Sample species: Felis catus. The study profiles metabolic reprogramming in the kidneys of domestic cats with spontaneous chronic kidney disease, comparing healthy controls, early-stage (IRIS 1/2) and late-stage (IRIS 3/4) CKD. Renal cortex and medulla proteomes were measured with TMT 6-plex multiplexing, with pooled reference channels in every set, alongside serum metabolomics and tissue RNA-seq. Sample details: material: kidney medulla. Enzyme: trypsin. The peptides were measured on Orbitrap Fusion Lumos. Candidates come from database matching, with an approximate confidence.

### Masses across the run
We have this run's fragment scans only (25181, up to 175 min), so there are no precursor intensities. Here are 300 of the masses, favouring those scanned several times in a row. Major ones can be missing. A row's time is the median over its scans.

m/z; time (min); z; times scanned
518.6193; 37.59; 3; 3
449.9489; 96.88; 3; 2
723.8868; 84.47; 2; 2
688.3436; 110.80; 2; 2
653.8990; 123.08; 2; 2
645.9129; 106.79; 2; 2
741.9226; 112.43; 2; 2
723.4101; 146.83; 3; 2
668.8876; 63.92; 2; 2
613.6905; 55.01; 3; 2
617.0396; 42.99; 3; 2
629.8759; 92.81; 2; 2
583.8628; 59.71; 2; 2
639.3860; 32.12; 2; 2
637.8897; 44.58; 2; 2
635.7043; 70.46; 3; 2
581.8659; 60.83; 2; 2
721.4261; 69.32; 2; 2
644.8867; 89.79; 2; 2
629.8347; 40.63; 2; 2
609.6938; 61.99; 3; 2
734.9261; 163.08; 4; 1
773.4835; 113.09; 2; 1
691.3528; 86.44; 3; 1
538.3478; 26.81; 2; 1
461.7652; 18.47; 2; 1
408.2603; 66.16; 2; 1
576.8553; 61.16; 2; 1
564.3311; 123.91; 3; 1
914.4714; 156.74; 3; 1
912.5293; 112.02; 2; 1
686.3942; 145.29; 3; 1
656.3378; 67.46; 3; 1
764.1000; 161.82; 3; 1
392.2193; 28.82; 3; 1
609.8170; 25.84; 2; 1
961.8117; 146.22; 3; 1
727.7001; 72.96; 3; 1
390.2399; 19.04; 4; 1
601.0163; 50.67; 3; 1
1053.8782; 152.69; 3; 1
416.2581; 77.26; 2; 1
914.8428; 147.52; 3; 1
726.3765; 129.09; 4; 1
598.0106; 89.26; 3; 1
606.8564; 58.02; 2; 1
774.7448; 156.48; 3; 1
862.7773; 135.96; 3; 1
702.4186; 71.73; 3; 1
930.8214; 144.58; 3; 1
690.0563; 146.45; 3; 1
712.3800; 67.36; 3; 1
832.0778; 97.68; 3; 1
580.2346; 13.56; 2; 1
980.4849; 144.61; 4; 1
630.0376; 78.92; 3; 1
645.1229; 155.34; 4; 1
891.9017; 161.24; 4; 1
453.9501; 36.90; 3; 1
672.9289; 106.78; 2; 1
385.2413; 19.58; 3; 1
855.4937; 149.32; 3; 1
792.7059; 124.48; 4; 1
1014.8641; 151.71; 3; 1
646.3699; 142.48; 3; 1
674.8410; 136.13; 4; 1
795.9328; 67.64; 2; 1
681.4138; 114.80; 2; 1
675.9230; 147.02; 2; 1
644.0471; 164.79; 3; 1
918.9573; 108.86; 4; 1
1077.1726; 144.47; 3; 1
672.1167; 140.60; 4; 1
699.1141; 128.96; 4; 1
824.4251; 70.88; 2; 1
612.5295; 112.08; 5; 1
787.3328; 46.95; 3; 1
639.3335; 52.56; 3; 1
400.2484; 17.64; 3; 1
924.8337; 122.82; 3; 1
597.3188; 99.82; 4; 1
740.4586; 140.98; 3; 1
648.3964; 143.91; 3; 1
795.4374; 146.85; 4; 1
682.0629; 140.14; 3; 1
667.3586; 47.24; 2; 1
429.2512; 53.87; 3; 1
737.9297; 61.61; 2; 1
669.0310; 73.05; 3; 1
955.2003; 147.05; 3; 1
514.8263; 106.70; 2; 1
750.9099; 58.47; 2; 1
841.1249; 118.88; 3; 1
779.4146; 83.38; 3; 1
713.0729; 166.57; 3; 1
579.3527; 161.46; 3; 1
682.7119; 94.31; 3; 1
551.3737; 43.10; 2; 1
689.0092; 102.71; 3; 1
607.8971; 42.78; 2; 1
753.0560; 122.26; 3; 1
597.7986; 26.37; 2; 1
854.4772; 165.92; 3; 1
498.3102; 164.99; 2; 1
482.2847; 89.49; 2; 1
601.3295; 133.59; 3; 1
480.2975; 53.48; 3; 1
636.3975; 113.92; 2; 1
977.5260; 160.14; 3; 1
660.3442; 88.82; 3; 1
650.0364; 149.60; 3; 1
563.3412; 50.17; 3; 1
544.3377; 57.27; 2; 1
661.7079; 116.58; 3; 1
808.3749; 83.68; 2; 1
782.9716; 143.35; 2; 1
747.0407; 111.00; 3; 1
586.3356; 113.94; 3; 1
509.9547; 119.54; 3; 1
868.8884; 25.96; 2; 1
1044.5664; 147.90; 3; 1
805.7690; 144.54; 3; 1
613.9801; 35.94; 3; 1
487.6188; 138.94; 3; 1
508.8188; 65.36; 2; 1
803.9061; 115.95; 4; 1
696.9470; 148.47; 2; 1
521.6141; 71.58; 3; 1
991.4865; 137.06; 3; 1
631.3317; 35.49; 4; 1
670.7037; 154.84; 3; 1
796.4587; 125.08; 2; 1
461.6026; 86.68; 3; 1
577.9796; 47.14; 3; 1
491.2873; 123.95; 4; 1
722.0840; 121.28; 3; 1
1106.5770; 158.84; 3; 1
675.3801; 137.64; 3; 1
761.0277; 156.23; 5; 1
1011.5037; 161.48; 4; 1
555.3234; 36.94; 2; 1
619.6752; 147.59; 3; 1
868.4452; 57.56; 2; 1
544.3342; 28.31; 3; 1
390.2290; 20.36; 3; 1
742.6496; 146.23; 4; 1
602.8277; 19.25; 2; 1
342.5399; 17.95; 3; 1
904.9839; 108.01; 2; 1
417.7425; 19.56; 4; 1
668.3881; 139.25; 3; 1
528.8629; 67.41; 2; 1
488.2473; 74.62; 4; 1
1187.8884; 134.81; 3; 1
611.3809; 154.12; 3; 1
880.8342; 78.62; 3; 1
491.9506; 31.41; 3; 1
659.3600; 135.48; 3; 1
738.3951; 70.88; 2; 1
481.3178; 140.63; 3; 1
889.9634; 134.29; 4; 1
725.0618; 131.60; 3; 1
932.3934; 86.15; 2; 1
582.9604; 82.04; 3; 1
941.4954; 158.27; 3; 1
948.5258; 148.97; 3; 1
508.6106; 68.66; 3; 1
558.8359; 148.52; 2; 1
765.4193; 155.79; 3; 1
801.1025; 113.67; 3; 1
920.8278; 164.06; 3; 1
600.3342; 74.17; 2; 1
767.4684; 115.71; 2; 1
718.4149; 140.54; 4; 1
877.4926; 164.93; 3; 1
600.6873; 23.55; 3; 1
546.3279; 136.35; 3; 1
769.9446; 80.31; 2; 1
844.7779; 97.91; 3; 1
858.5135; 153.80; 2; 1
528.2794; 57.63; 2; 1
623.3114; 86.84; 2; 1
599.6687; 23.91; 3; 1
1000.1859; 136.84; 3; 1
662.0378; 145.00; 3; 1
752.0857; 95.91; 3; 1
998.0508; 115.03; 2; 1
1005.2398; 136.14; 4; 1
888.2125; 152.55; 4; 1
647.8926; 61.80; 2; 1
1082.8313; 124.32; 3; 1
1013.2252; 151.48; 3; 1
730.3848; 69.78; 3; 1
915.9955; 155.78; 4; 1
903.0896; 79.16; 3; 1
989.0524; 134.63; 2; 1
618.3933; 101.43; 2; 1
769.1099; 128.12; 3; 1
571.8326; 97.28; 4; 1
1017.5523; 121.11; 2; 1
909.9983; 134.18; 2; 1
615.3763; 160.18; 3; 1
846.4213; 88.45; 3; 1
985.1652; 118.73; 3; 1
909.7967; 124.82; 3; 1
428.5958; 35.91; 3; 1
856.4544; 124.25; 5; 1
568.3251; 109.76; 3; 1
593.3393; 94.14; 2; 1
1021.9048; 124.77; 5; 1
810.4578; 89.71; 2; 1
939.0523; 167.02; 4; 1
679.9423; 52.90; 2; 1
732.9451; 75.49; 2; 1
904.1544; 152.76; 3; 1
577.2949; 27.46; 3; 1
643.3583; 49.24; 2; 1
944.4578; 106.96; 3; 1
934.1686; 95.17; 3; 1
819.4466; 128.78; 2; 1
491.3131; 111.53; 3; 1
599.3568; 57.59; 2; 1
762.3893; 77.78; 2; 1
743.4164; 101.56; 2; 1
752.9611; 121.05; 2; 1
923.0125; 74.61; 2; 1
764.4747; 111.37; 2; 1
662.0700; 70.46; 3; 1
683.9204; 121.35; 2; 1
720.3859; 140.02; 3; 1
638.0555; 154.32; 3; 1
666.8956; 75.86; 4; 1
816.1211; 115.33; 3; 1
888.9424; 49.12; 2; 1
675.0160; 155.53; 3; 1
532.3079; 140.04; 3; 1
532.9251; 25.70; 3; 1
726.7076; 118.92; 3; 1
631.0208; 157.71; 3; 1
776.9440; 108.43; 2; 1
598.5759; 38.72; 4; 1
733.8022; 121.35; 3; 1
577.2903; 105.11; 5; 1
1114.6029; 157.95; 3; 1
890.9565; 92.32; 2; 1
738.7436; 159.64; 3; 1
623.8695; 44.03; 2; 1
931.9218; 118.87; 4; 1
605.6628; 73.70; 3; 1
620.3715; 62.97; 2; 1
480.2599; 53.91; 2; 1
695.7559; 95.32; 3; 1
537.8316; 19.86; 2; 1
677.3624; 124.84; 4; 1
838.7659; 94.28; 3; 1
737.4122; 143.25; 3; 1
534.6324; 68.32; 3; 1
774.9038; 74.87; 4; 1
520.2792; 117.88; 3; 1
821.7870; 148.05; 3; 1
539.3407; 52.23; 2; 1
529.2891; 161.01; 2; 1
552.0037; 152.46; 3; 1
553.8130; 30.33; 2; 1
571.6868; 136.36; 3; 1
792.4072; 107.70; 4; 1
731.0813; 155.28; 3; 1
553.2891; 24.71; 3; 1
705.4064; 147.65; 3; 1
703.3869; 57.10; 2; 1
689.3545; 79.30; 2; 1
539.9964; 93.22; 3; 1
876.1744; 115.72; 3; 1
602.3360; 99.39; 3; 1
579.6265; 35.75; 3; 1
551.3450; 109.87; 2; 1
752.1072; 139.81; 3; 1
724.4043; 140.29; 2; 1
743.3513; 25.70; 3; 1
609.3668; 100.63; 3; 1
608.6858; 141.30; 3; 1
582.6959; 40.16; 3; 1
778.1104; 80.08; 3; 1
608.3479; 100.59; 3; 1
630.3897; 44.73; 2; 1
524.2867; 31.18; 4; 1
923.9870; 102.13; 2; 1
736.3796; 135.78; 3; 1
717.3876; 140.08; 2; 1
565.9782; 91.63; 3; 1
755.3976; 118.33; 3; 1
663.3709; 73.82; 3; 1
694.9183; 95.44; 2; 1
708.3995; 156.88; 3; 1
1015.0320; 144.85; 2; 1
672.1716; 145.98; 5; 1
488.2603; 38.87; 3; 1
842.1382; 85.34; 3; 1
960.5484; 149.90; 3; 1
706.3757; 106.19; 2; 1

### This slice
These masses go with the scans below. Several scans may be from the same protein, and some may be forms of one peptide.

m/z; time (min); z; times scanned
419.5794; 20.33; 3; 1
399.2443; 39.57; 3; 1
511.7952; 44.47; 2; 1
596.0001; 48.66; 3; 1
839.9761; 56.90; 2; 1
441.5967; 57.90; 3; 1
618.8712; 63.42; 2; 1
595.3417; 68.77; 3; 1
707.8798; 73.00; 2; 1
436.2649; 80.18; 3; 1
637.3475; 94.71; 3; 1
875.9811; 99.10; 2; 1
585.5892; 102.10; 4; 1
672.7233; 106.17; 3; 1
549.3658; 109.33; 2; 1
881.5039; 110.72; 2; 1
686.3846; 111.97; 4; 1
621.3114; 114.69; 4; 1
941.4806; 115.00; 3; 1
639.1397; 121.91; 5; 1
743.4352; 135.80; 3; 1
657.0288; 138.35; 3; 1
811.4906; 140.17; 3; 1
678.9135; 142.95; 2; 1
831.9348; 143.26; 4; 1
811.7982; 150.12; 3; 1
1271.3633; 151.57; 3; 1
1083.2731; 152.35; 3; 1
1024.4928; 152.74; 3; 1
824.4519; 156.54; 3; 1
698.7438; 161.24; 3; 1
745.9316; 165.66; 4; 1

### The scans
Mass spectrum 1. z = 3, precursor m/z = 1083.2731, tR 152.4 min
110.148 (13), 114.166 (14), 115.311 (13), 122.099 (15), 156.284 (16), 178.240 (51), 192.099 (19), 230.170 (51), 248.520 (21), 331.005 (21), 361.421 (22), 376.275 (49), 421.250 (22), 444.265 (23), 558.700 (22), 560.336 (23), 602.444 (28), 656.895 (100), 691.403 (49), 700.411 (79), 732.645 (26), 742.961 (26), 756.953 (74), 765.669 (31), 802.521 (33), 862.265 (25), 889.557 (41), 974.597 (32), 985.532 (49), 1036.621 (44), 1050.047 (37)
Peak identities:
376.275	y1 +K[+229.1629]
602.444	y3 +LL
802.521	y5 +EA
889.557	y6 +S
1036.621	y7 +F
974.597	b4
656.895	b7^2 +PIQ
700.411	b8^2 +S
756.953	b9^2 +L
985.532	b13^2
1050.047	b14^2 +E
691.403	b8-18^2
230.170	cleaved tag
Peptide: [+229.1629]-LC[+57.0215]NK[+229.1629]PIQSLPNMDEIFSEALLK[+229.1629] (confidence 0.99)
From: Peroxisomal bifunctional enzyme (EHHADH, A0ABI8A615)

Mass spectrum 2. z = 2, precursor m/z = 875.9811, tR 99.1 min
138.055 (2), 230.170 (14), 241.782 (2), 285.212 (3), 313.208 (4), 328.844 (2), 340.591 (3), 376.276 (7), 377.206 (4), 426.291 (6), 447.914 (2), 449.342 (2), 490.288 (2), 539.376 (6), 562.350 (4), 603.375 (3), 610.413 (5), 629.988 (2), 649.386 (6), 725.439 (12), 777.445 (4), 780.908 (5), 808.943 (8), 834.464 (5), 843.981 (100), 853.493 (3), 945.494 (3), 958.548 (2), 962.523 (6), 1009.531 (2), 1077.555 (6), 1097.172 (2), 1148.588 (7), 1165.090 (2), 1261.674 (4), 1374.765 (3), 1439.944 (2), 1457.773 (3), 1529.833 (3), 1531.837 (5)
Peak identities: nothing assigned
Peptide: none found

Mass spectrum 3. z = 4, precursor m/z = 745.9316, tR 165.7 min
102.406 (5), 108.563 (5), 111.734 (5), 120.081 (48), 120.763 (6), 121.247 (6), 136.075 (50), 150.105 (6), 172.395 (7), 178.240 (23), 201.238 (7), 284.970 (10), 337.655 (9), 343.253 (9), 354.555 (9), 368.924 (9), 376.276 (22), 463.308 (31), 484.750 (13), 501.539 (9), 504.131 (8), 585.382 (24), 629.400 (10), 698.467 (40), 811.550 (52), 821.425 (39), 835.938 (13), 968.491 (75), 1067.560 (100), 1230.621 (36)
Peak identities:
376.276	y1 +K[+229.1629]
463.308	y2 +S
343.253	b1 +[+229.1629]-L
585.382	b3 +LE
698.467	b4 +I
811.550	b5 +I
136.075	imm. Y
Peptide: [+229.1629]-LLEIIPSQYSSLTTIATVMNLSK[+229.1629] (confidence 0.90)
From: Peroxisomal bifunctional enzyme (EHHADH, A0ABI8A615)

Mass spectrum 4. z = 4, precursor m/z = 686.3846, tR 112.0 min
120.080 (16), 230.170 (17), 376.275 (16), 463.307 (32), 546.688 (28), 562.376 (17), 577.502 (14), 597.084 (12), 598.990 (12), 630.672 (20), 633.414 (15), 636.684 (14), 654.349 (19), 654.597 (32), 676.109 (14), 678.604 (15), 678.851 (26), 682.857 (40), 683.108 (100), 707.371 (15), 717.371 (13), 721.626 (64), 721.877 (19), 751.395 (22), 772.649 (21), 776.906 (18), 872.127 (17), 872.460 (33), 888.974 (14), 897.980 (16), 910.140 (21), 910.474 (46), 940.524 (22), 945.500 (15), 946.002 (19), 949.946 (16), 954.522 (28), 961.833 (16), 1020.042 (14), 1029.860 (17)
Peak identities:
376.275	y1 +K[+229.1629]
463.307	y2 +S
562.376	y3 +V
633.414	y4 +A
897.980	b14^2
598.990	b14^3
954.522	b15^2 +L
636.684	b15^3
1020.042	b16^2 +M
888.974	b14-18^2
946.002	b15-17^2
230.170	cleaved tag
Peptide: [+229.1629]-REEPEAVLRETGPTLMAAVSK[+229.1629] (confidence 0.90)
From: Fatty acid synthase (FASN, A0ABI7YDG3)

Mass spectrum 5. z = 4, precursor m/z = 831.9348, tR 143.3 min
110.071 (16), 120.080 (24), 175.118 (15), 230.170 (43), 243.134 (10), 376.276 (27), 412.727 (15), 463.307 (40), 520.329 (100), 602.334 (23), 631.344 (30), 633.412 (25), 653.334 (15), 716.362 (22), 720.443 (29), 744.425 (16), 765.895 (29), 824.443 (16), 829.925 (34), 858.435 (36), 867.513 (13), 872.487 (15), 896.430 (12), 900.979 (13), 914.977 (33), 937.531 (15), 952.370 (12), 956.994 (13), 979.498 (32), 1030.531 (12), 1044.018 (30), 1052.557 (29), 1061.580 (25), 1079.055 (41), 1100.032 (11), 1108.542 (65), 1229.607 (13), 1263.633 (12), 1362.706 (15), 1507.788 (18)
Peak identities:
376.276	y1 +K[+229.1629]
463.307	y2 +S
520.329	y3 +G
633.412	y4 +L
720.443	y5 +S
867.513	y6 +F
824.443	b5
412.727	b5^2
937.531	b6 +L
1052.557	b7 +N[+0.9840]
716.362	b10^2 +NHQ
765.895	b11^2 +V
829.925	b12^2 +Q
858.435	b13^2 +G
914.977	b14^2 +L
979.498	b15^2 +E
653.334	b15^3
1044.018	b16^2 +E
1108.542	b17^2 +E
1229.607	b19^2 +LE
1362.706	y22-18^2
1100.032	b17-17^2
243.134	int(EL)
110.071	imm. H
120.080	imm. F
230.170	cleaved tag
Peptide: [+229.1629]-SHELQLN[+0.9840]NHQVQGLEEELEFSLGSK[+229.1629] (confidence 0.85); or [+229.1629]-SHELQLNN[+0.9840]HQVQGLEEELEFSLGSK[+229.1629] (confidence 0.10)
The doubt is over which residue is modified.
From: C4a anaphylatoxin (A0ABI7YU38)

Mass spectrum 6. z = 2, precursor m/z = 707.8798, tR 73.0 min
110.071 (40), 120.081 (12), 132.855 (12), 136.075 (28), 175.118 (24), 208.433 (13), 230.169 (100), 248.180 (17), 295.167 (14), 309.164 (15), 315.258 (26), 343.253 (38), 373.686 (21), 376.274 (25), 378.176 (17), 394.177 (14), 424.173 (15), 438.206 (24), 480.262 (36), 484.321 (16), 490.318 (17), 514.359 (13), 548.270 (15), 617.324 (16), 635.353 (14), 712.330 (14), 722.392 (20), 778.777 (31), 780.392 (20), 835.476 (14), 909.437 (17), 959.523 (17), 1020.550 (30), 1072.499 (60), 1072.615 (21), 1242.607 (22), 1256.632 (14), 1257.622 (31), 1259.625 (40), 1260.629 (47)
Peak identities:
175.118	y1 +R
780.392	y7
909.437	y8 +E
1072.499	y9 +Y
343.253	b1 +[+229.1629]-I
635.353	b3 +YE
722.392	b4 +S
835.476	b5 +I
1020.550	b7 +GQ
378.176	y3-17
315.258	a1
136.075	imm. Y
230.169	cleaved tag
Peptide: [+229.1629]-IYESIGQYGR (confidence 0.99)
From: Protein PALS1 (PALS1, A0ABI8AA53)

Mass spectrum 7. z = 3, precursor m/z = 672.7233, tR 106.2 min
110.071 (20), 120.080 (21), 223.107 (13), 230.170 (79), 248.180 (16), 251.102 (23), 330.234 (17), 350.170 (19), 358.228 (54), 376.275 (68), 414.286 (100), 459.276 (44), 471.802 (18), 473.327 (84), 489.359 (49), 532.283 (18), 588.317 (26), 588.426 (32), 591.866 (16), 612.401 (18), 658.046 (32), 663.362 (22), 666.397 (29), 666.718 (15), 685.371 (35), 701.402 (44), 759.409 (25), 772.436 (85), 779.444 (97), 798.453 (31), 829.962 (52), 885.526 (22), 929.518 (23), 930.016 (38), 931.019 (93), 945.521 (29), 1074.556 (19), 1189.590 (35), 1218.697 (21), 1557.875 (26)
Peak identities:
376.275	y1 +K[+229.1629]
473.327	y2 +P
414.286	y5^2 +VVR
471.802	y6^2 +D
1218.697	y8 +FE
666.397	y9^2 +L
1557.875	y11 +PE
779.444	y11^2
829.962	y12^2 +T
358.228	b1 +[+229.1629]-Q
459.276	b2 +T
685.371	b4 +PE
798.453	b5 +L
945.521	b6 +F
1074.556	b7 +E
1189.590	b8 +D
612.401	y3-17
330.234	a1
666.718	precursor-18^3
120.080	imm. F
230.170	cleaved tag
Peptide: [+229.1629]-QTPELFEDVVRPK[+229.1629] (confidence 0.99)
From: Fatty acid synthase (FASN, A0ABI7YDG3)

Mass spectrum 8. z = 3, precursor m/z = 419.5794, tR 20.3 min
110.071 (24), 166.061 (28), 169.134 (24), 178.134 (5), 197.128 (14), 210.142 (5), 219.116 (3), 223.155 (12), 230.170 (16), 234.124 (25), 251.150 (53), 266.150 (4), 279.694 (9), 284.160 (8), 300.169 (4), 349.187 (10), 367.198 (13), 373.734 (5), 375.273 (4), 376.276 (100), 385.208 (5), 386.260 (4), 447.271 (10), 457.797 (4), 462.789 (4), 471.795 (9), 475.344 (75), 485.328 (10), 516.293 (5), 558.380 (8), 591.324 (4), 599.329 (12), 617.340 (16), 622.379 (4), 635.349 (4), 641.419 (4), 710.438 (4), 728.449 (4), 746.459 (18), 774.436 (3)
Peak identities:
376.276	y1 +K[+229.1629]
475.344	y2 +V
622.379	y3 +M[+15.9949]
251.150	b2 +IH
447.271	b4 +PV
635.349	b6 +ST
558.380	y3-64
746.459	y5-64
516.293	b5-18
617.340	b6-18
223.155	a2
169.134	int(PV-28)
197.128	int(PV)
266.150	int(PVS-18)
284.160	int(PVS)
385.208	int(PVST)
110.071	imm. H
230.170	cleaved tag
Peptide: IHPVSTM[+15.9949]VK[+229.1629] (confidence 0.99)
From: L-lactate dehydrogenase (LDHB, A0ABI7YQD8)

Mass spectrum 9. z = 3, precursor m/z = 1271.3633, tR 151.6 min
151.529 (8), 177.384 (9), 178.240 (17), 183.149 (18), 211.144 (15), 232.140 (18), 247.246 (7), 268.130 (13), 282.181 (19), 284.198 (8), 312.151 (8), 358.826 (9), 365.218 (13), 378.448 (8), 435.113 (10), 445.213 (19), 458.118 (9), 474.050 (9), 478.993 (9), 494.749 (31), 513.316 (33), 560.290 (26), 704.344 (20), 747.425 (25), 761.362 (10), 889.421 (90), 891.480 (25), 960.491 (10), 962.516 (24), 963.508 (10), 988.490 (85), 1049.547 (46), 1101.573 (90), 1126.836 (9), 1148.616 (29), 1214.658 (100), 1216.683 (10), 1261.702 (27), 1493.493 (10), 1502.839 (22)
Peak identities:
232.140	y2 +GR
513.316	y5 +PAI
747.425	y7 +PH
891.480	y9 +GS
962.516	y10 +A
1049.547	y11 +S
1148.616	y12 +V
1261.702	y13 +L
1502.839	y15 +QL
560.290	b3 +[+229.1629]-NTD
704.344	b5 +GS
761.362	b6 +G
889.421	b7 +Q
988.490	b8 +V
1101.573	b9 +I
1214.658	b10 +I
960.491	a8
183.149	int(IP-28)
211.144	int(IP)
282.181	int(PIA)
Peptide: [+229.1629]-NTDGSGQVIIPIATSPTISEVQLLVSAGSPHPAIGR (confidence 0.90)
From: C4a anaphylatoxin (A0ABI7YU38)

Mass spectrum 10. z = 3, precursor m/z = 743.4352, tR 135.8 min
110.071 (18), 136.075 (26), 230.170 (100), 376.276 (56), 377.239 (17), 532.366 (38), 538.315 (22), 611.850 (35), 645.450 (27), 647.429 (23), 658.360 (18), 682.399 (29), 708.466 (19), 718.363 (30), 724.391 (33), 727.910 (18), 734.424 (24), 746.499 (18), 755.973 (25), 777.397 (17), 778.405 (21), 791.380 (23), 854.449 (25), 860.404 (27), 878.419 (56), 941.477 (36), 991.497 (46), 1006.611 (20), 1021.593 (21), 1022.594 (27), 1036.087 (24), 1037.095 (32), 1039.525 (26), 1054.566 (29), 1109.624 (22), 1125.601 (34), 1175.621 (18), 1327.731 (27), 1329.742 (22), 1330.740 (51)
Peak identities:
376.276	y1 +K[+229.1629]
647.429	y4 +ALS
746.499	y5 +V
1006.611	y7 +PY
755.973	y9^2 +K[+229.1629]F
718.363	b4
538.315	b5^2 +K[+229.1629]
611.850	b6^2 +F
136.075	imm. Y
230.170	cleaved tag
Peptide: [+229.1629]-LEMDK[+229.1629]FPYVALSK[+229.1629] (confidence 0.99)
From: Alkaline phosphatase, tissue-nonspecific isozyme (ALPL, Q29486)

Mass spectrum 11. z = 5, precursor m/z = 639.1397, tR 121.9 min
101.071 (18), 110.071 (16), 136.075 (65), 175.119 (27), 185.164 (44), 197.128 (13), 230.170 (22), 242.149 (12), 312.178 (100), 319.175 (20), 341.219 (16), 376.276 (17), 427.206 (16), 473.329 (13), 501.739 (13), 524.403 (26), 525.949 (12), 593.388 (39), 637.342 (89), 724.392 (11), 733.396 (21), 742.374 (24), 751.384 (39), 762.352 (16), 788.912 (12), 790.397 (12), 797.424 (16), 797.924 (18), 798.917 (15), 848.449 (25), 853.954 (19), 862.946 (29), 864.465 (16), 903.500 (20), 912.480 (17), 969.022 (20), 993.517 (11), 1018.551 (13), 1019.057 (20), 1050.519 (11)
Peak identities:
175.119	y1 +R
312.178	y2 +H
427.206	y3 +D
637.342	y5 +PL
319.175	y5^2
751.384	y6 +N
864.465	y7 +L
993.517	y8 +E
341.219	b3 +VLQ
903.500	b14^2
969.022	b15^2 +M
1018.551	b16^2 +V
185.164	a2
242.149	int(LQ)
101.071	imm. Q
110.071	imm. H
136.075	imm. Y
230.170	cleaved tag
1019.057	b16^2 iso1
Peptide: VLQIQK[+229.1629]EGAIHTEEMVYELNPLDHR (confidence 0.90)
From: C4a anaphylatoxin (A0ABI7YU38)

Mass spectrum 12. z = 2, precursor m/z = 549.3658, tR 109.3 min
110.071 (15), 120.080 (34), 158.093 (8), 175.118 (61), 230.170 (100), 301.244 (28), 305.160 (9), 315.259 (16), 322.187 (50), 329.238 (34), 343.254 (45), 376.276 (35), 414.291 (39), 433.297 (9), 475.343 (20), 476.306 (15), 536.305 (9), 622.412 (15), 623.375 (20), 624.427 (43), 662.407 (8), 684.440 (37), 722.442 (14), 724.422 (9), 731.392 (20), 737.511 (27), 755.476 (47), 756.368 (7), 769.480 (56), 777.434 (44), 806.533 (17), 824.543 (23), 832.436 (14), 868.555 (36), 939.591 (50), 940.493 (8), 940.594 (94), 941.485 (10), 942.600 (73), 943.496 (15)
Peak identities:
175.118	y1 +R
684.440	y6
755.476	y7 +A
343.254	b1 +[+229.1629]-L
414.291	b2 +A
624.427	b4 +PL
737.511	b5 +L
824.543	b6 +S
158.093	y1-17
806.533	b6-18
315.259	a1
230.170	cleaved tag
Peptide: [+229.1629]-LAPLLSVR (confidence 0.99)
From: Arsenite-resistance protein 2 (SRRT, A0ABI7W8R1)

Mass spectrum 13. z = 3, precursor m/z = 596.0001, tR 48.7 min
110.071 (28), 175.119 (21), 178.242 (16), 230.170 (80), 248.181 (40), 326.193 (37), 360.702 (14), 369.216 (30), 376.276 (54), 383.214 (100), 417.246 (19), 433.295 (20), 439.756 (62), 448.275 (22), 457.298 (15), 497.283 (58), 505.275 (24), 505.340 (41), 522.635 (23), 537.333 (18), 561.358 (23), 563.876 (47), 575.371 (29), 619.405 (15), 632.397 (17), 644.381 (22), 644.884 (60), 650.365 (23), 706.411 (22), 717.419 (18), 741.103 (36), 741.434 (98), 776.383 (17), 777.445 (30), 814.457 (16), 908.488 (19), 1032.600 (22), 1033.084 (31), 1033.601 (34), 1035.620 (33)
Peak identities:
376.276	y1 +K[+229.1629]
575.371	y3 +AQ
706.411	y4 +M
777.445	y5 +A
908.488	y6 +M
537.333	b3 +[+229.1629]-VAH
326.193	b4^2 +N
383.214	b5^2 +N
439.756	b6^2 +L
505.275	b7^2 +M
110.071	imm. H
230.170	cleaved tag
Peptide: [+229.1629]-VAHNNLMAMAQK[+229.1629] (confidence 0.99)
From: C4a anaphylatoxin (A0ABI7YU38)

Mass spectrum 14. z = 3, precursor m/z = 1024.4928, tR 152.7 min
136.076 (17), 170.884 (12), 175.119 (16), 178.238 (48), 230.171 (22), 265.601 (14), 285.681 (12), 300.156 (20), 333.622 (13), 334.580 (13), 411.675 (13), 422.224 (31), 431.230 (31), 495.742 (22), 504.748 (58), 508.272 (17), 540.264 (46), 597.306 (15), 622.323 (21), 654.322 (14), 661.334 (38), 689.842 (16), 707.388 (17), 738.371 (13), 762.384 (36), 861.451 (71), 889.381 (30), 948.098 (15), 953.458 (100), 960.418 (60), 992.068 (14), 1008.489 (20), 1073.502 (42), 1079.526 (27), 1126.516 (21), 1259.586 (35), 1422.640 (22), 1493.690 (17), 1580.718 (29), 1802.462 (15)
Peak identities:
175.119	y1 +R
889.381	y7
960.418	y8 +A
1073.502	y9 +I
1259.586	y10 +W
1422.640	y11 +Y
1493.690	y12 +A
1580.718	y13 +S
661.334	b4
762.384	b5 +T
861.451	b6 +V
1008.489	b7 +M[+15.9949]
1079.526	b8 +A
300.156	int(ALD)
431.230	int(VM[+15.9949]AL)
136.076	imm. Y
230.171	cleaved tag
Peptide: [+229.1629]-STQDTVM[+15.9949]ALDALSAYWIASHTMEER (confidence 0.99)
From: C4a anaphylatoxin (A0ABI7YU38)

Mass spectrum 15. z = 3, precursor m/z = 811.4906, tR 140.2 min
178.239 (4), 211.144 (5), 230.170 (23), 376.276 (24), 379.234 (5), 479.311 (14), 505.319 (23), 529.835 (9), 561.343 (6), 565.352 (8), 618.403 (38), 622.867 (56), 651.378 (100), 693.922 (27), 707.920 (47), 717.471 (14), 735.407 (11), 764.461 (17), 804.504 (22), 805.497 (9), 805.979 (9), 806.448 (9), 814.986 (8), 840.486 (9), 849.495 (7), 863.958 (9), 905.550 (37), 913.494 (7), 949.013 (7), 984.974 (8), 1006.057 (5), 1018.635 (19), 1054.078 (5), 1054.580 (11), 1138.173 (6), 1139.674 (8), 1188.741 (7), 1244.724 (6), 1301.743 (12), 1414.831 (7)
Peak identities:
376.276	y1 +K[+229.1629]
505.319	y2 +E
618.403	y3 +L
717.471	y4 +V
804.504	y5 +S
905.550	y6 +T
1018.635	y7 +I
1188.741	y9 +GI
479.311	b4^2
529.835	b5^2 +T
565.352	b6^2 +A
1244.724	b7 +D
622.867	b7^2
1301.743	b8 +G
651.378	b8^2
1414.831	b9 +I
707.920	b9^2
764.461	b10^2 +I
814.986	b11^2 +T
805.979	b11-18^2
849.495	b12-18^2
230.170	cleaved tag
Peptide: [+229.1629]-K[+229.1629]QLETADGIITSVLEK[+229.1629] (confidence 0.99)
From: Peroxisomal bifunctional enzyme (EHHADH, A0ABI8A615)

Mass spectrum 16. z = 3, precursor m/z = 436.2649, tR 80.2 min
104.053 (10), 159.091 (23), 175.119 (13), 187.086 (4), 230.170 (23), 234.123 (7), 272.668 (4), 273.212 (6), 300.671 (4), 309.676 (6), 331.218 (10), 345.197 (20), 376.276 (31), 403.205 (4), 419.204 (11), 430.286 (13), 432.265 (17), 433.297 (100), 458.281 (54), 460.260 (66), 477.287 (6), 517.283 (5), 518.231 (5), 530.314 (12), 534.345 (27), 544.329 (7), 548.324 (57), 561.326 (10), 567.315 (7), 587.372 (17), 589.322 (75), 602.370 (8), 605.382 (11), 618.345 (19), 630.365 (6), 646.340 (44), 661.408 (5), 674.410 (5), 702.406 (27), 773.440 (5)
Peak identities:
376.276	y1 +K[+229.1629]
433.297	y2 +G
534.345	y3 +T
605.382	y4 +A
345.197	b1 +[+229.1629]-D
458.281	b2 +I
589.322	b3 +M
702.406	b4 +L
773.440	b5 +A
587.372	y4-18
430.286	a2
561.326	a3
674.410	a4
104.053	imm. M
230.170	cleaved tag
Peptide: [+229.1629]-DIMLATGK[+229.1629] (confidence 0.99)
From: Fatty acid synthase (FASN, A0ABI7YDG3)

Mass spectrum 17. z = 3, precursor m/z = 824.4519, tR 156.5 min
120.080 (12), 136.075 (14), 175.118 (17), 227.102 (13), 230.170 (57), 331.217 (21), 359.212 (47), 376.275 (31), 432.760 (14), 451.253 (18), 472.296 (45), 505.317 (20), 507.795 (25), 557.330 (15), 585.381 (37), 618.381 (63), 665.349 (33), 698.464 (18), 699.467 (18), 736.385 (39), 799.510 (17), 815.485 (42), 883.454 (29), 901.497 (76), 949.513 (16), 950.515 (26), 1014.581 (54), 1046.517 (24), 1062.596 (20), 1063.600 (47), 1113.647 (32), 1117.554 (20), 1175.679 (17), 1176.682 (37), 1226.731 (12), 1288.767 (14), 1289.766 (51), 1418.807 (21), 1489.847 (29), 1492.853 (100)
Peak identities:
376.275	y1 +K[+229.1629]
505.317	y2 +E
665.349	y3 +C[+57.0215]
736.385	y4 +A
883.454	y5 +F
1046.517	y6 +Y
1117.554	y7 +A
618.381	b4
901.497	b7 +PEG
1014.581	b8 +L
1113.647	b9 +V
1226.731	b10 +I
120.080	imm. F
136.075	imm. Y
230.170	cleaved tag
Peptide: [+229.1629]-ALGFPEGLVIQAYFAC[+57.0215]EK[+229.1629] (confidence 0.99)
From: UV excision repair protein RAD23 (RAD23B, A0ABI7WU66)

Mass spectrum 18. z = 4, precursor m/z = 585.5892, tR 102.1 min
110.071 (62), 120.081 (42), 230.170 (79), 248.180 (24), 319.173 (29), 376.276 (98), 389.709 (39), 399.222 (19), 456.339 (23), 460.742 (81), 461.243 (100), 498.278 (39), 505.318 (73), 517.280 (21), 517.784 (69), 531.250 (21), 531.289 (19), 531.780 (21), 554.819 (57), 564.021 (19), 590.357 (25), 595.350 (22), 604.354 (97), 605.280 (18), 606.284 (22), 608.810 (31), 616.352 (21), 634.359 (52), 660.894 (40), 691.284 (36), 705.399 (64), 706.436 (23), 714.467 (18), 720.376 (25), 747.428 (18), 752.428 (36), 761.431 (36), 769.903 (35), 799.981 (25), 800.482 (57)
Peak identities:
376.276	y1 +K[+229.1629]
505.318	y2 +E
634.359	y3 +E
705.399	y4 +A
616.352	y9^2
498.278	b8^2
554.819	b9^2 +L
604.354	b10^2 +V
660.894	b11^2 +L
761.431	b13^2 +NS
595.350	b10-18^2
752.428	b13-18^2
110.071	imm. H
230.170	cleaved tag
Peptide: HTAGK[+229.1629]GVDLVLNSLAEEK[+229.1629] (confidence 0.99)
From: Fatty acid synthase (FASN, A0ABI7YDG3)

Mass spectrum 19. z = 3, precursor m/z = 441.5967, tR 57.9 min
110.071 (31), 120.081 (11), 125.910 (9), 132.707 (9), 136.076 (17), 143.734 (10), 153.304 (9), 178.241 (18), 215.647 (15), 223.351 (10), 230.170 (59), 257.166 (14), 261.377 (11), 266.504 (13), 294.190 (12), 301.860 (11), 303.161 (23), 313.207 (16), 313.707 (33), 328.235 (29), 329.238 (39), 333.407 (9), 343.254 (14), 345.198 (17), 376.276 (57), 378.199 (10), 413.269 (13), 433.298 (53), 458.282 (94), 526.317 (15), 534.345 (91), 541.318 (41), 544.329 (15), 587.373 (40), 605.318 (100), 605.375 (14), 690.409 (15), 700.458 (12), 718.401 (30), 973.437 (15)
Against scan 16, the neutral mass is about 16.00 Da heavier. Recurring here: that scan's b1, b2, y1, y2 and y3. Moved by the same mass: that scan's b3 to 605.318, b4 to 718.401.
Peak identities:
376.276	y1 +K[+229.1629]
433.298	y2 +G
534.345	y3 +T
345.198	b1 +[+229.1629]-D
458.282	b2 +I
605.318	b3 +M[+15.9949]
718.401	b4 +L
587.373	y4-18
294.190	y4-18^2
700.458	y5-18
541.318	b3-64
690.409	a4
230.170	cleaved tag
Peptide: [+229.1629]-DIM[+15.9949]LATGK[+229.1629] (confidence 0.99)
From: Fatty acid synthase (FASN, A0ABI7YDG3)

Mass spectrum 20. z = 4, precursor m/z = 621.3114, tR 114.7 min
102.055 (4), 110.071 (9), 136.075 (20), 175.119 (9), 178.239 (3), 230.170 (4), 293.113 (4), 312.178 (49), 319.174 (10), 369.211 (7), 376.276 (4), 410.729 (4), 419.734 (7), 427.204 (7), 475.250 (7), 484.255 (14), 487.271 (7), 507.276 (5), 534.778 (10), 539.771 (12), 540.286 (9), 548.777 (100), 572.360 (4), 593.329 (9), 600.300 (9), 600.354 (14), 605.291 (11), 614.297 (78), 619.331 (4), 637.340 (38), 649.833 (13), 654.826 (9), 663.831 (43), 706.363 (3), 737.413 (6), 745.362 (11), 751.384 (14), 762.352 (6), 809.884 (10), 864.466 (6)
Compared with scan 11, the neutral mass is about 709.45 Da lighter. The peaks in common include scan 11's y1, y2, y3, y5, y5^2, y6 and y7. Shifted by that mass, divided by the ion's charge: scan 11's b14^2 to 548.777 (b8^2 here), b15^2 to 614.297 (b9^2 here), b16^2 to 663.831 (b10^2 here).
Peak identities:
175.119	y1 +R
312.178	y2 +H
427.204	y3 +D
540.286	y4 +L
637.340	y5 +P
319.174	y5^2
751.384	y6 +N
864.466	y7 +L
487.271	b3 +[+229.1629]-EGA
600.354	b4 +I
737.413	b5 +H
369.211	b5^2
419.734	b6^2 +T
484.255	b7^2 +E
548.777	b8^2 +E
614.297	b9^2 +M
663.831	b10^2 +V
745.362	b11^2 +Y
809.884	b12^2 +E
619.331	y5-18
410.729	b6-18^2
475.250	b7-18^2
539.771	b8-18^2
605.291	b9-18^2
654.826	b10-18^2
572.360	a4
293.113	int(YE)
102.055	imm. E
110.071	imm. H
136.075	imm. Y
230.170	cleaved tag
Peptide: [+229.1629]-EGAIHTEEMVYELNPLDHR (confidence 0.99)
From: C4a anaphylatoxin (A0ABI7YU38)

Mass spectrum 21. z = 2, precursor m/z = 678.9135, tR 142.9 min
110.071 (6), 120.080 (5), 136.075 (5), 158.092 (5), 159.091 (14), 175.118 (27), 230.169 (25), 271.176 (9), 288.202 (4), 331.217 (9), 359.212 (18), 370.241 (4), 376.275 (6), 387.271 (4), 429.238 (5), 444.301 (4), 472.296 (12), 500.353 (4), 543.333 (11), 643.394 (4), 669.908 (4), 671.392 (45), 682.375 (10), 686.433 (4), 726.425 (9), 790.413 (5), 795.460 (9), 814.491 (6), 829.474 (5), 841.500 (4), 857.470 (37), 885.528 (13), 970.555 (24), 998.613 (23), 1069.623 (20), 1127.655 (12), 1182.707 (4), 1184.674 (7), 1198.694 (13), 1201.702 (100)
Peak identities:
175.118	y1 +R
288.202	y2 +L
387.271	y3 +V
500.353	y4 +L
686.433	y5 +W
814.491	y6 +Q
885.528	y7 +A
998.613	y8 +L
359.212	b1 +[+229.1629]-E
472.296	b2 +L
543.333	b3 +A
671.392	b4 +Q
857.470	b5 +W
970.555	b6 +L
1069.623	b7 +V
1182.707	b8 +L
158.092	y1-17
271.176	y2-17
370.241	y3-17
331.217	a1
444.301	a2
643.394	a4
829.474	a5
669.908	precursor-18^2
159.091	imm. W
230.169	cleaved tag
Peptide: [+229.1629]-ELAQWLVLR (confidence 0.99)
From: Fatty acid synthase (FASN, A0ABI7YDG3)

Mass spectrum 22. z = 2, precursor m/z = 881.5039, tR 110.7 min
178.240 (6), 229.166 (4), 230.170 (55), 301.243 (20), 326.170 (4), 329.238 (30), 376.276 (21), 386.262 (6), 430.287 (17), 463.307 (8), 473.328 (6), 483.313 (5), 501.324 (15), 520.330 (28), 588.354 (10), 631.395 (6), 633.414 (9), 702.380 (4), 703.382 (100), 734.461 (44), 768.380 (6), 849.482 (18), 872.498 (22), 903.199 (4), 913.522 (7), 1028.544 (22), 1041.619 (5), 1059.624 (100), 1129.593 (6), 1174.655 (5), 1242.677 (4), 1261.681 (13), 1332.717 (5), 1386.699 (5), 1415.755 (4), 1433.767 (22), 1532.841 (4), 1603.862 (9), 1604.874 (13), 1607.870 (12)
Peak identities:
376.276	y1 +K[+229.1629]
463.307	y2 +S
520.330	y3 +G
633.414	y4 +L
734.461	y5 +T
849.482	y6 +D
1059.624	y8 +PL
1174.655	y9 +D
1261.681	y10 +S
1332.717	y11 +A
1433.767	y12 +T
329.238	b1 +[+229.1629]-V
430.287	b2 +T
501.324	b3 +A
588.354	b4 +S
703.382	b5 +D
913.522	b7 +PL
1028.544	b8 +D
1129.593	b9 +T
1242.677	b10 +L
1041.619	y8-18
1415.755	y12-18
483.313	b3-18
301.243	a1
473.328	a3
872.498	precursor-18^2
326.170	int(DPL)
230.170	cleaved tag
Peptide: [+229.1629]-VTASDPLDTLGSK[+229.1629] (confidence 0.99)
From: C4a anaphylatoxin (A0ABI7YU38)

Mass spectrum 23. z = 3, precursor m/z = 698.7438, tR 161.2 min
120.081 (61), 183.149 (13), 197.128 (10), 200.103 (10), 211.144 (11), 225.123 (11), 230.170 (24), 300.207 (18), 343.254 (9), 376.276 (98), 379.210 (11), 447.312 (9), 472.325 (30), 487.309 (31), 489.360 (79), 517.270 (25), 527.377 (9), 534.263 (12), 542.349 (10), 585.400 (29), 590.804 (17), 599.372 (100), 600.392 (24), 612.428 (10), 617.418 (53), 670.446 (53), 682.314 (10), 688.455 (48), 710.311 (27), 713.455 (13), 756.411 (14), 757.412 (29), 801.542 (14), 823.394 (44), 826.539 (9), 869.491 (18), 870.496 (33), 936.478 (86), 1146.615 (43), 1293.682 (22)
Peak identities:
376.276	y1 +K[+229.1629]
489.360	y2 +L
617.418	y3 +Q
688.455	y4 +A
801.542	y5 +L
710.311	b6
823.394	b7 +L
936.478	b8 +L
517.270	b9^2 +P
1146.615	b10 +L
1293.682	b11 +F
600.392	y3-17
670.446	y4-18
682.314	a6
183.149	int(LP-28)
200.103	int(AQ)
211.144	int(LP)
120.081	imm. F
230.170	cleaved tag
Peptide: DNTIEHLLPLFLAQLK[+229.1629] (confidence 0.99)
From: Protein phosphatase 2 scaffold subunit Aalpha (PPP2R1A, A0ABI8AHM3)

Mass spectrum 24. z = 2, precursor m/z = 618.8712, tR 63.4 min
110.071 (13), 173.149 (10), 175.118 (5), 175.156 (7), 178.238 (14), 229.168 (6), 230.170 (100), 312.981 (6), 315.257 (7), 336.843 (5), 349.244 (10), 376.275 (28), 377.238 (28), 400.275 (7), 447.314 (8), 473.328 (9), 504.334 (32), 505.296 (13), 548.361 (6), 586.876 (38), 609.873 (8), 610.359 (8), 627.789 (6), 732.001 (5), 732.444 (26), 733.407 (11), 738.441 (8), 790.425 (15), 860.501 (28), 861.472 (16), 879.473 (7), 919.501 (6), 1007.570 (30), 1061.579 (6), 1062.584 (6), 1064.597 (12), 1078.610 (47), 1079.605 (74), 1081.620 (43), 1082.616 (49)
Peak identities:
376.275	y1 +K[+229.1629]
447.314	y2 +A
504.334	y3 +G
732.444	y5 +DL
860.501	y6 +Q
377.238	b1 +[+229.1629]-F
505.296	b2 +Q
733.407	b4 +DL
790.425	b5 +G
861.472	b6 +A
349.244	a1
610.359	precursor-17^2
230.170	cleaved tag
Peptide: [+229.1629]-FQDLGAK[+229.1629] (confidence 0.99)
From: Septin-type G domain-containing protein (SEPTIN9, A0ABI8A1R4)

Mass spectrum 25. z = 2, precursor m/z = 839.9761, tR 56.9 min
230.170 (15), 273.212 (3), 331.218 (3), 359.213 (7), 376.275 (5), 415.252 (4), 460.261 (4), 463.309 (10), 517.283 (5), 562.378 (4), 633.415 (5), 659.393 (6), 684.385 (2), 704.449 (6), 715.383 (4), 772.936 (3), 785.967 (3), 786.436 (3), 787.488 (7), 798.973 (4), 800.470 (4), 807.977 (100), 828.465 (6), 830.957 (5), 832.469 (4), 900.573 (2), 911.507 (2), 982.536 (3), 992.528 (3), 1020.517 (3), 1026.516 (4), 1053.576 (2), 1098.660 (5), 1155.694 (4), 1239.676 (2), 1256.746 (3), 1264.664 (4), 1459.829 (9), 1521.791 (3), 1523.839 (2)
Relative to scan 4, this peptide measures about 1063.57 Da lighter. The peaks in common include that scan's y1, y2, y3 and y4.
Peak identities:
376.275	y1 +K[+229.1629]
463.309	y2 +S
562.378	y3 +V
633.415	y4 +A
704.449	y5 +A
359.213	b1 +[+229.1629]-E
460.261	b2 +T
517.283	b3 +G
715.383	b5 +PT
828.465	b6 +L
787.488	y6-64
900.573	y7-64
1155.694	y10-64
1256.746	y11-64
911.507	b7-64
982.536	b8-64
1053.576	b9-64
1239.676	b11-64
331.218	a1
800.470	a6
807.977	precursor-64^2
230.170	cleaved tag
Peptide: [+229.1629]-ETGPTLM[+15.9949]AAVSK[+229.1629] (confidence 0.99)
From: Fatty acid synthase (FASN, A0ABI7YDG3)

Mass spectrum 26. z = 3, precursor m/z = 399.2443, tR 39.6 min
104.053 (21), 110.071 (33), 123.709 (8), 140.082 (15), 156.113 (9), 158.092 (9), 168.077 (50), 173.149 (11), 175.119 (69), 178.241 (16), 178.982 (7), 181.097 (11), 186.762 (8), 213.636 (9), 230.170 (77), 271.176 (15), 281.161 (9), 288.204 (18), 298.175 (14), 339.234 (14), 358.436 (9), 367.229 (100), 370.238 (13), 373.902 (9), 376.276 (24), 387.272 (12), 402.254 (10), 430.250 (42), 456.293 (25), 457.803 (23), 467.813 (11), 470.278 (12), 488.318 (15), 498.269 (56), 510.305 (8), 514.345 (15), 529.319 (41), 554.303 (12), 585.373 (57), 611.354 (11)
Peak identities:
175.119	y1 +R
288.204	y2 +L
387.272	y3 +V
488.318	y4 +T
585.373	y5 +P
367.229	b1 +[+229.1629]-H
498.269	b2 +M
611.354	b3 +L
158.092	y1-17
271.176	y2-17
339.234	a1
470.278	a2
298.175	int(PTV)
104.053	imm. M
110.071	imm. H
230.170	cleaved tag
Peptide: [+229.1629]-HMLPTVLR (confidence 0.99)
From: Protein phosphatase 2 scaffold subunit Aalpha (PPP2R1A, A0ABI8AHM3)

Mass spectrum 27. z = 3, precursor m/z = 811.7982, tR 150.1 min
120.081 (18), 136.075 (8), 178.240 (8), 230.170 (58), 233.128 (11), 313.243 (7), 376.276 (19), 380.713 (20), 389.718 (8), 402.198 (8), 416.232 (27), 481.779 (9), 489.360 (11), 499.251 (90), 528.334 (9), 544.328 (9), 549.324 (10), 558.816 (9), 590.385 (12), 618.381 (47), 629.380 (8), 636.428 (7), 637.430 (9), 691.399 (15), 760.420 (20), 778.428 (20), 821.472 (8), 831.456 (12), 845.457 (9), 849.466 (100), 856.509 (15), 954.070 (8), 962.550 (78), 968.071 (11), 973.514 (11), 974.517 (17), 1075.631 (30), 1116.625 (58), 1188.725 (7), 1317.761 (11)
Peak identities:
402.198	y4
499.251	y5 +P
856.509	y6 +K[+229.1629]
1116.625	y8 +PY
558.816	y8^2
544.328	b3 +[+229.1629]-VNT
691.399	b4 +F
778.428	b5 +S
849.466	b6 +A
962.550	b7 +L
1075.631	b8 +L
1188.725	b9 +L
1317.761	b10 +E
968.071	b13^2 +PYK[+229.1629]
760.420	b5-18
831.456	b6-18
821.472	a6
618.381	int(PYK[+229.1629])
120.081	imm. F
136.075	imm. Y
230.170	cleaved tag
Peptide: [+229.1629]-VNTFSALLLEPYK[+229.1629]PPSAQ (confidence 0.99)
From: ArsA/GET3 Anion-transporting ATPase-like domain-containing protein (GET3, A0ABI8AKK6)

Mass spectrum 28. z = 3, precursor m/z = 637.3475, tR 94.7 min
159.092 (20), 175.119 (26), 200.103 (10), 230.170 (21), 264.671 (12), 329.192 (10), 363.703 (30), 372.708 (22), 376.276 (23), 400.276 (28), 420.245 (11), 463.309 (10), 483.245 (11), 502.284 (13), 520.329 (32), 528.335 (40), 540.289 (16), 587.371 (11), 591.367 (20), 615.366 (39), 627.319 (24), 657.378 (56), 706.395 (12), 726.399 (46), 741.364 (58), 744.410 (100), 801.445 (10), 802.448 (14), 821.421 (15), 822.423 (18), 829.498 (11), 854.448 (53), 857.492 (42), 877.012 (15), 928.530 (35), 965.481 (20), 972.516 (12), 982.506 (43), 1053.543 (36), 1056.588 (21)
Peak identities:
175.119	y1 +R
540.289	y4 +HLD
627.319	y5 +S
741.364	y6 +N
854.448	y7 +L
982.506	y8 +Q
1053.543	y9 +A
400.276	b2 +[+229.1629]-GL
528.335	b3 +Q
657.378	b4 +E
744.410	b5 +S
857.492	b6 +L
928.530	b7 +A
1056.588	b8 +Q
965.481	y8-17
483.245	y8-17^2
726.399	b5-18
829.498	a6
200.103	int(AQ)
230.170	cleaved tag
Peptide: [+229.1629]-GLQESLAQLNSHLDR (confidence 0.99)
From: Apolipoprotein A-IV (APOA4, M3W955)

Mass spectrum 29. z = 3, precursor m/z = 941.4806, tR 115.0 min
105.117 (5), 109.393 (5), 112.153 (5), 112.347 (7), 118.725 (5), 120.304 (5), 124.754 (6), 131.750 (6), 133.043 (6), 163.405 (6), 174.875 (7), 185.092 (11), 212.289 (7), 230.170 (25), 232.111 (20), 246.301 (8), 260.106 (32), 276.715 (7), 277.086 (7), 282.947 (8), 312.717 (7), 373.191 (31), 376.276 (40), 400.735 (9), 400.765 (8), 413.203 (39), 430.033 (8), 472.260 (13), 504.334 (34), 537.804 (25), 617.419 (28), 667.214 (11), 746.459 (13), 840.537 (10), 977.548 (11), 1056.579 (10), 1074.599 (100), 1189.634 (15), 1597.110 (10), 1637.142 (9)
Peak identities:
376.276	y1 +K[+229.1629]
504.334	y2 +Q
617.419	y3 +L
746.459	y4 +E
977.548	y7 +GSS
1074.599	y8 +P
537.804	y8^2
1189.634	y9 +D
260.106	b2 +C[+57.0215]V
373.191	b3 +L
472.260	b4 +V
133.043	a1
232.111	a2
185.092	int(PS)
413.203	int(PSLD)
230.170	cleaved tag
Peptide: C[+57.0215]VLVSNLSSTSSTPSLDPGSSELQK[+229.1629] (confidence 0.90)
From: Fatty acid synthase (FASN, A0ABI7YDG3)

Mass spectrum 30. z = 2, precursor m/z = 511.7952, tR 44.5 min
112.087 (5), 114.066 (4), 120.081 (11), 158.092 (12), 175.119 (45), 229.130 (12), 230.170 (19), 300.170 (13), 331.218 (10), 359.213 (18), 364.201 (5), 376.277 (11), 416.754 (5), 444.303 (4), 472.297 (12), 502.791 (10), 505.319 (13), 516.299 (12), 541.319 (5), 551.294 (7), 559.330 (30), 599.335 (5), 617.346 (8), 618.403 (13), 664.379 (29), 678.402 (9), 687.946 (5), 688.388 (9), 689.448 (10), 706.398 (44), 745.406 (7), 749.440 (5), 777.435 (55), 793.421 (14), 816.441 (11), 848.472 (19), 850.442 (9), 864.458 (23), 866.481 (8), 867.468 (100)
Peak identities:
175.119	y1 +R
551.294	y5
664.379	y6 +L
359.213	b1 +[+229.1629]-E
472.297	b2 +L
559.330	b3 +S
706.398	b4 +F
777.435	b5 +A
848.472	b6 +A
158.092	y1-17
229.130	y2-17
300.170	y3-17
541.319	b3-18
688.388	b4-18
331.218	a1
444.303	a2
678.402	a4
749.440	a5
502.791	precursor-18^2
112.087	imm. R-17
120.081	imm. F
230.170	cleaved tag
Peptide: [+229.1629]-ELSFAAR (confidence 0.99)
From: Fatty acid synthase (FASN, A0ABI7YDG3)

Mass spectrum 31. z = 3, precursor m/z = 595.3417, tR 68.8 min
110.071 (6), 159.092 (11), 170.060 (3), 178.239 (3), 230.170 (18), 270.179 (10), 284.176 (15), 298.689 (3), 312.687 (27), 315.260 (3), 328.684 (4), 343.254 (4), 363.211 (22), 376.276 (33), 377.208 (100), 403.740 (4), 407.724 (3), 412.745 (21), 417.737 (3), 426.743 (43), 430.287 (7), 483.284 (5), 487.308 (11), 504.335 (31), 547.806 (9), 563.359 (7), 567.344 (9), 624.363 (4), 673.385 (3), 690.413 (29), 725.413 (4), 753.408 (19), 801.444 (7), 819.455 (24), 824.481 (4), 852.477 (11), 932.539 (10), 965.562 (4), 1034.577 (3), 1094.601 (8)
Peak identities:
376.276	y1 +K[+229.1629]
504.335	y2 +Q
690.413	y3 +W
819.455	y4 +E
932.539	y5 +L
343.254	b1 +[+229.1629]-I
430.287	b2 +S
567.344	b3 +H
284.176	b3^2
624.363	b4 +G
312.687	b4^2
753.408	b5 +E
377.208	b5^2
852.477	b6 +V
426.743	b6^2
965.562	b7 +L
483.284	b7^2
1094.601	b8 +E
547.806	b8^2
487.308	y2-17
673.385	y3-17
801.444	y4-18
417.737	b6-18^2
315.260	a1
725.413	a5
824.481	a6
110.071	imm. H
159.092	imm. W
230.170	cleaved tag
Peptide: [+229.1629]-ISHGEVLEWQK[+229.1629] (confidence 0.99)
From: Arsenite-resistance protein 2 (SRRT, A0ABI7W8R1)

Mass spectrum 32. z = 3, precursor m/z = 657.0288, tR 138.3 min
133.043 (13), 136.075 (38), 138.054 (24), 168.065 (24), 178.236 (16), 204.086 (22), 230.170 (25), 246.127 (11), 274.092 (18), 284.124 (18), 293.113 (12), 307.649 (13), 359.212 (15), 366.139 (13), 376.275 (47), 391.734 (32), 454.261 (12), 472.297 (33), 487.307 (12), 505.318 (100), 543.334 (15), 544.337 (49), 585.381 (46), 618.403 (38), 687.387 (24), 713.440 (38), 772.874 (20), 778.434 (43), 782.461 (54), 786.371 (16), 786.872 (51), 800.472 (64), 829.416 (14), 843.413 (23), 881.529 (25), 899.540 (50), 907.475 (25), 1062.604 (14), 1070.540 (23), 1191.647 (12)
Peak identities:
376.275	y1 +K[+229.1629]
505.318	y2 +E
618.403	y3 +I
778.434	y4 +C[+57.0215]
907.475	y5 +E
1070.540	y6 +Y
359.212	b1 +[+229.1629]-E
472.297	b2 +I
585.381	b3 +L
713.440	b4 +Q
800.472	b5 +S
899.540	b6 +V
1062.604	b7 +Y
1191.647	b8 +E
487.307	y2-18
782.461	b5-18
881.529	b6-18
293.113	int(YE)
133.043	imm. C(cam)
136.075	imm. Y
230.170	cleaved tag
Peptide: [+229.1629]-EILQSVYEC[+57.0215]IEK[+229.1629] (confidence 0.99)
From: glycerol kinase (GK, A0ABI7YSC8)

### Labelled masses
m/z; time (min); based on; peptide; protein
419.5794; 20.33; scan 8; IHPVSTM[+15.9949]VK[+229.1629]; LDHB
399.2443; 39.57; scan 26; [+229.1629]-HMLPTVLR; PPP2R1A
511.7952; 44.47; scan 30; [+229.1629]-ELSFAAR; FASN
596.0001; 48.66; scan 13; [+229.1629]-VAHNNLMAMAQK[+229.1629]; C4a anaphylatoxin (A0ABI7YU38)
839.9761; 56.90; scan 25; [+229.1629]-ETGPTLM[+15.9949]AAVSK[+229.1629]; FASN
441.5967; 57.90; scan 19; [+229.1629]-DIM[+15.9949]LATGK[+229.1629]; FASN
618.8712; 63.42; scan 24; [+229.1629]-FQDLGAK[+229.1629]; SEPTIN9
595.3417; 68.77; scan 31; [+229.1629]-ISHGEVLEWQK[+229.1629]; SRRT
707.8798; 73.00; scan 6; [+229.1629]-IYESIGQYGR; PALS1
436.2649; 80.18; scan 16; [+229.1629]-DIMLATGK[+229.1629]; FASN
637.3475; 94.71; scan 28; [+229.1629]-GLQESLAQLNSHLDR; APOA4
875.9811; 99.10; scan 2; not assigned; -
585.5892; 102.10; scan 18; HTAGK[+229.1629]GVDLVLNSLAEEK[+229.1629]; FASN
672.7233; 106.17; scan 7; [+229.1629]-QTPELFEDVVRPK[+229.1629]; FASN
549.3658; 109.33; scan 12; [+229.1629]-LAPLLSVR; SRRT
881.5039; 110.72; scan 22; [+229.1629]-VTASDPLDTLGSK[+229.1629]; C4a anaphylatoxin (A0ABI7YU38)
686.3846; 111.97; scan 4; [+229.1629]-REEPEAVLRETGPTLMAAVSK[+229.1629]; FASN
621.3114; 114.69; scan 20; [+229.1629]-EGAIHTEEMVYELNPLDHR; C4a anaphylatoxin (A0ABI7YU38)
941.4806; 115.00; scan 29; C[+57.0215]VLVSNLSSTSSTPSLDPGSSELQK[+229.1629]; FASN
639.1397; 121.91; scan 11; VLQIQK[+229.1629]EGAIHTEEMVYELNPLDHR; C4a anaphylatoxin (A0ABI7YU38)
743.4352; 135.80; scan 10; [+229.1629]-LEMDK[+229.1629]FPYVALSK[+229.1629]; ALPL
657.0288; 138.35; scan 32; [+229.1629]-EILQSVYEC[+57.0215]IEK[+229.1629]; glycerol kinase (A0ABI7YSC8)
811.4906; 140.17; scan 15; [+229.1629]-K[+229.1629]QLETADGIITSVLEK[+229.1629]; EHHADH
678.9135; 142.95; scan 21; [+229.1629]-ELAQWLVLR; FASN
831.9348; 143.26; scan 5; [+229.1629]-SHELQLN[+0.9840]NHQVQGLEEELEFSLGSK[+229.1629] (site uncertain); C4a anaphylatoxin (A0ABI7YU38)
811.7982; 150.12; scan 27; [+229.1629]-VNTFSALLLEPYK[+229.1629]PPSAQ; GET3
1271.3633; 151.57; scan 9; [+229.1629]-NTDGSGQVIIPIATSPTISEVQLLVSAGSPHPAIGR; C4a anaphylatoxin (A0ABI7YU38)
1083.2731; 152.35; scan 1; [+229.1629]-LC[+57.0215]NK[+229.1629]PIQSLPNMDEIFSEALLK[+229.1629]; EHHADH
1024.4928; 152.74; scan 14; [+229.1629]-STQDTVM[+15.9949]ALDALSAYWIASHTMEER; C4a anaphylatoxin (A0ABI7YU38)
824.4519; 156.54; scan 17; [+229.1629]-ALGFPEGLVIQAYFAC[+57.0215]EK[+229.1629]; RAD23B
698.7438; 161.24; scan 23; DNTIEHLLPLFLAQLK[+229.1629]; PPP2R1A
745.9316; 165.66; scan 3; [+229.1629]-LLEIIPSQYSSLTTIATVMNLSK[+229.1629]; EHHADH

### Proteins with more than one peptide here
- Scans 1, 3 and 15: 3 peptides of Peroxisomal bifunctional enzyme (EHHADH, A0ABI8A615). These scans cover residues 281-302, 414-429 and 525-547 of its 806 residues.
- Scans 4, 7, 16, 18, 19, 21, 25, 29 and 30: 8 peptides of Fatty acid synthase (FASN, A0ABI7YDG3). These scans cover residues 1626-1650, 1730-1737, 1890-1907, 2013-2033, 2054-2062, 2138-2150 and 2572-2578 of its 2668 residues.
- Scans 5, 9, 11, 13, 14, 20 and 22: 7 peptides of C4a anaphylatoxin (A0ABI7YU38). These scans cover residues 528-563, 1034-1058, 1084-1096, 1316-1327, 1405-1429 and 1445-1469 of its 1848 residues.
- Scans 12 and 31: 2 peptides of Arsenite-resistance protein 2 (SRRT, A0ABI7W8R1). These scans cover residues 653-663 and 669-676 of its 875 residues.
- Scans 23 and 26: 2 peptides of Protein phosphatase 2 scaffold subunit Aalpha (PPP2R1A, A0ABI8AHM3). These scans cover residues 359-374 and 520-527 of its 604 residues.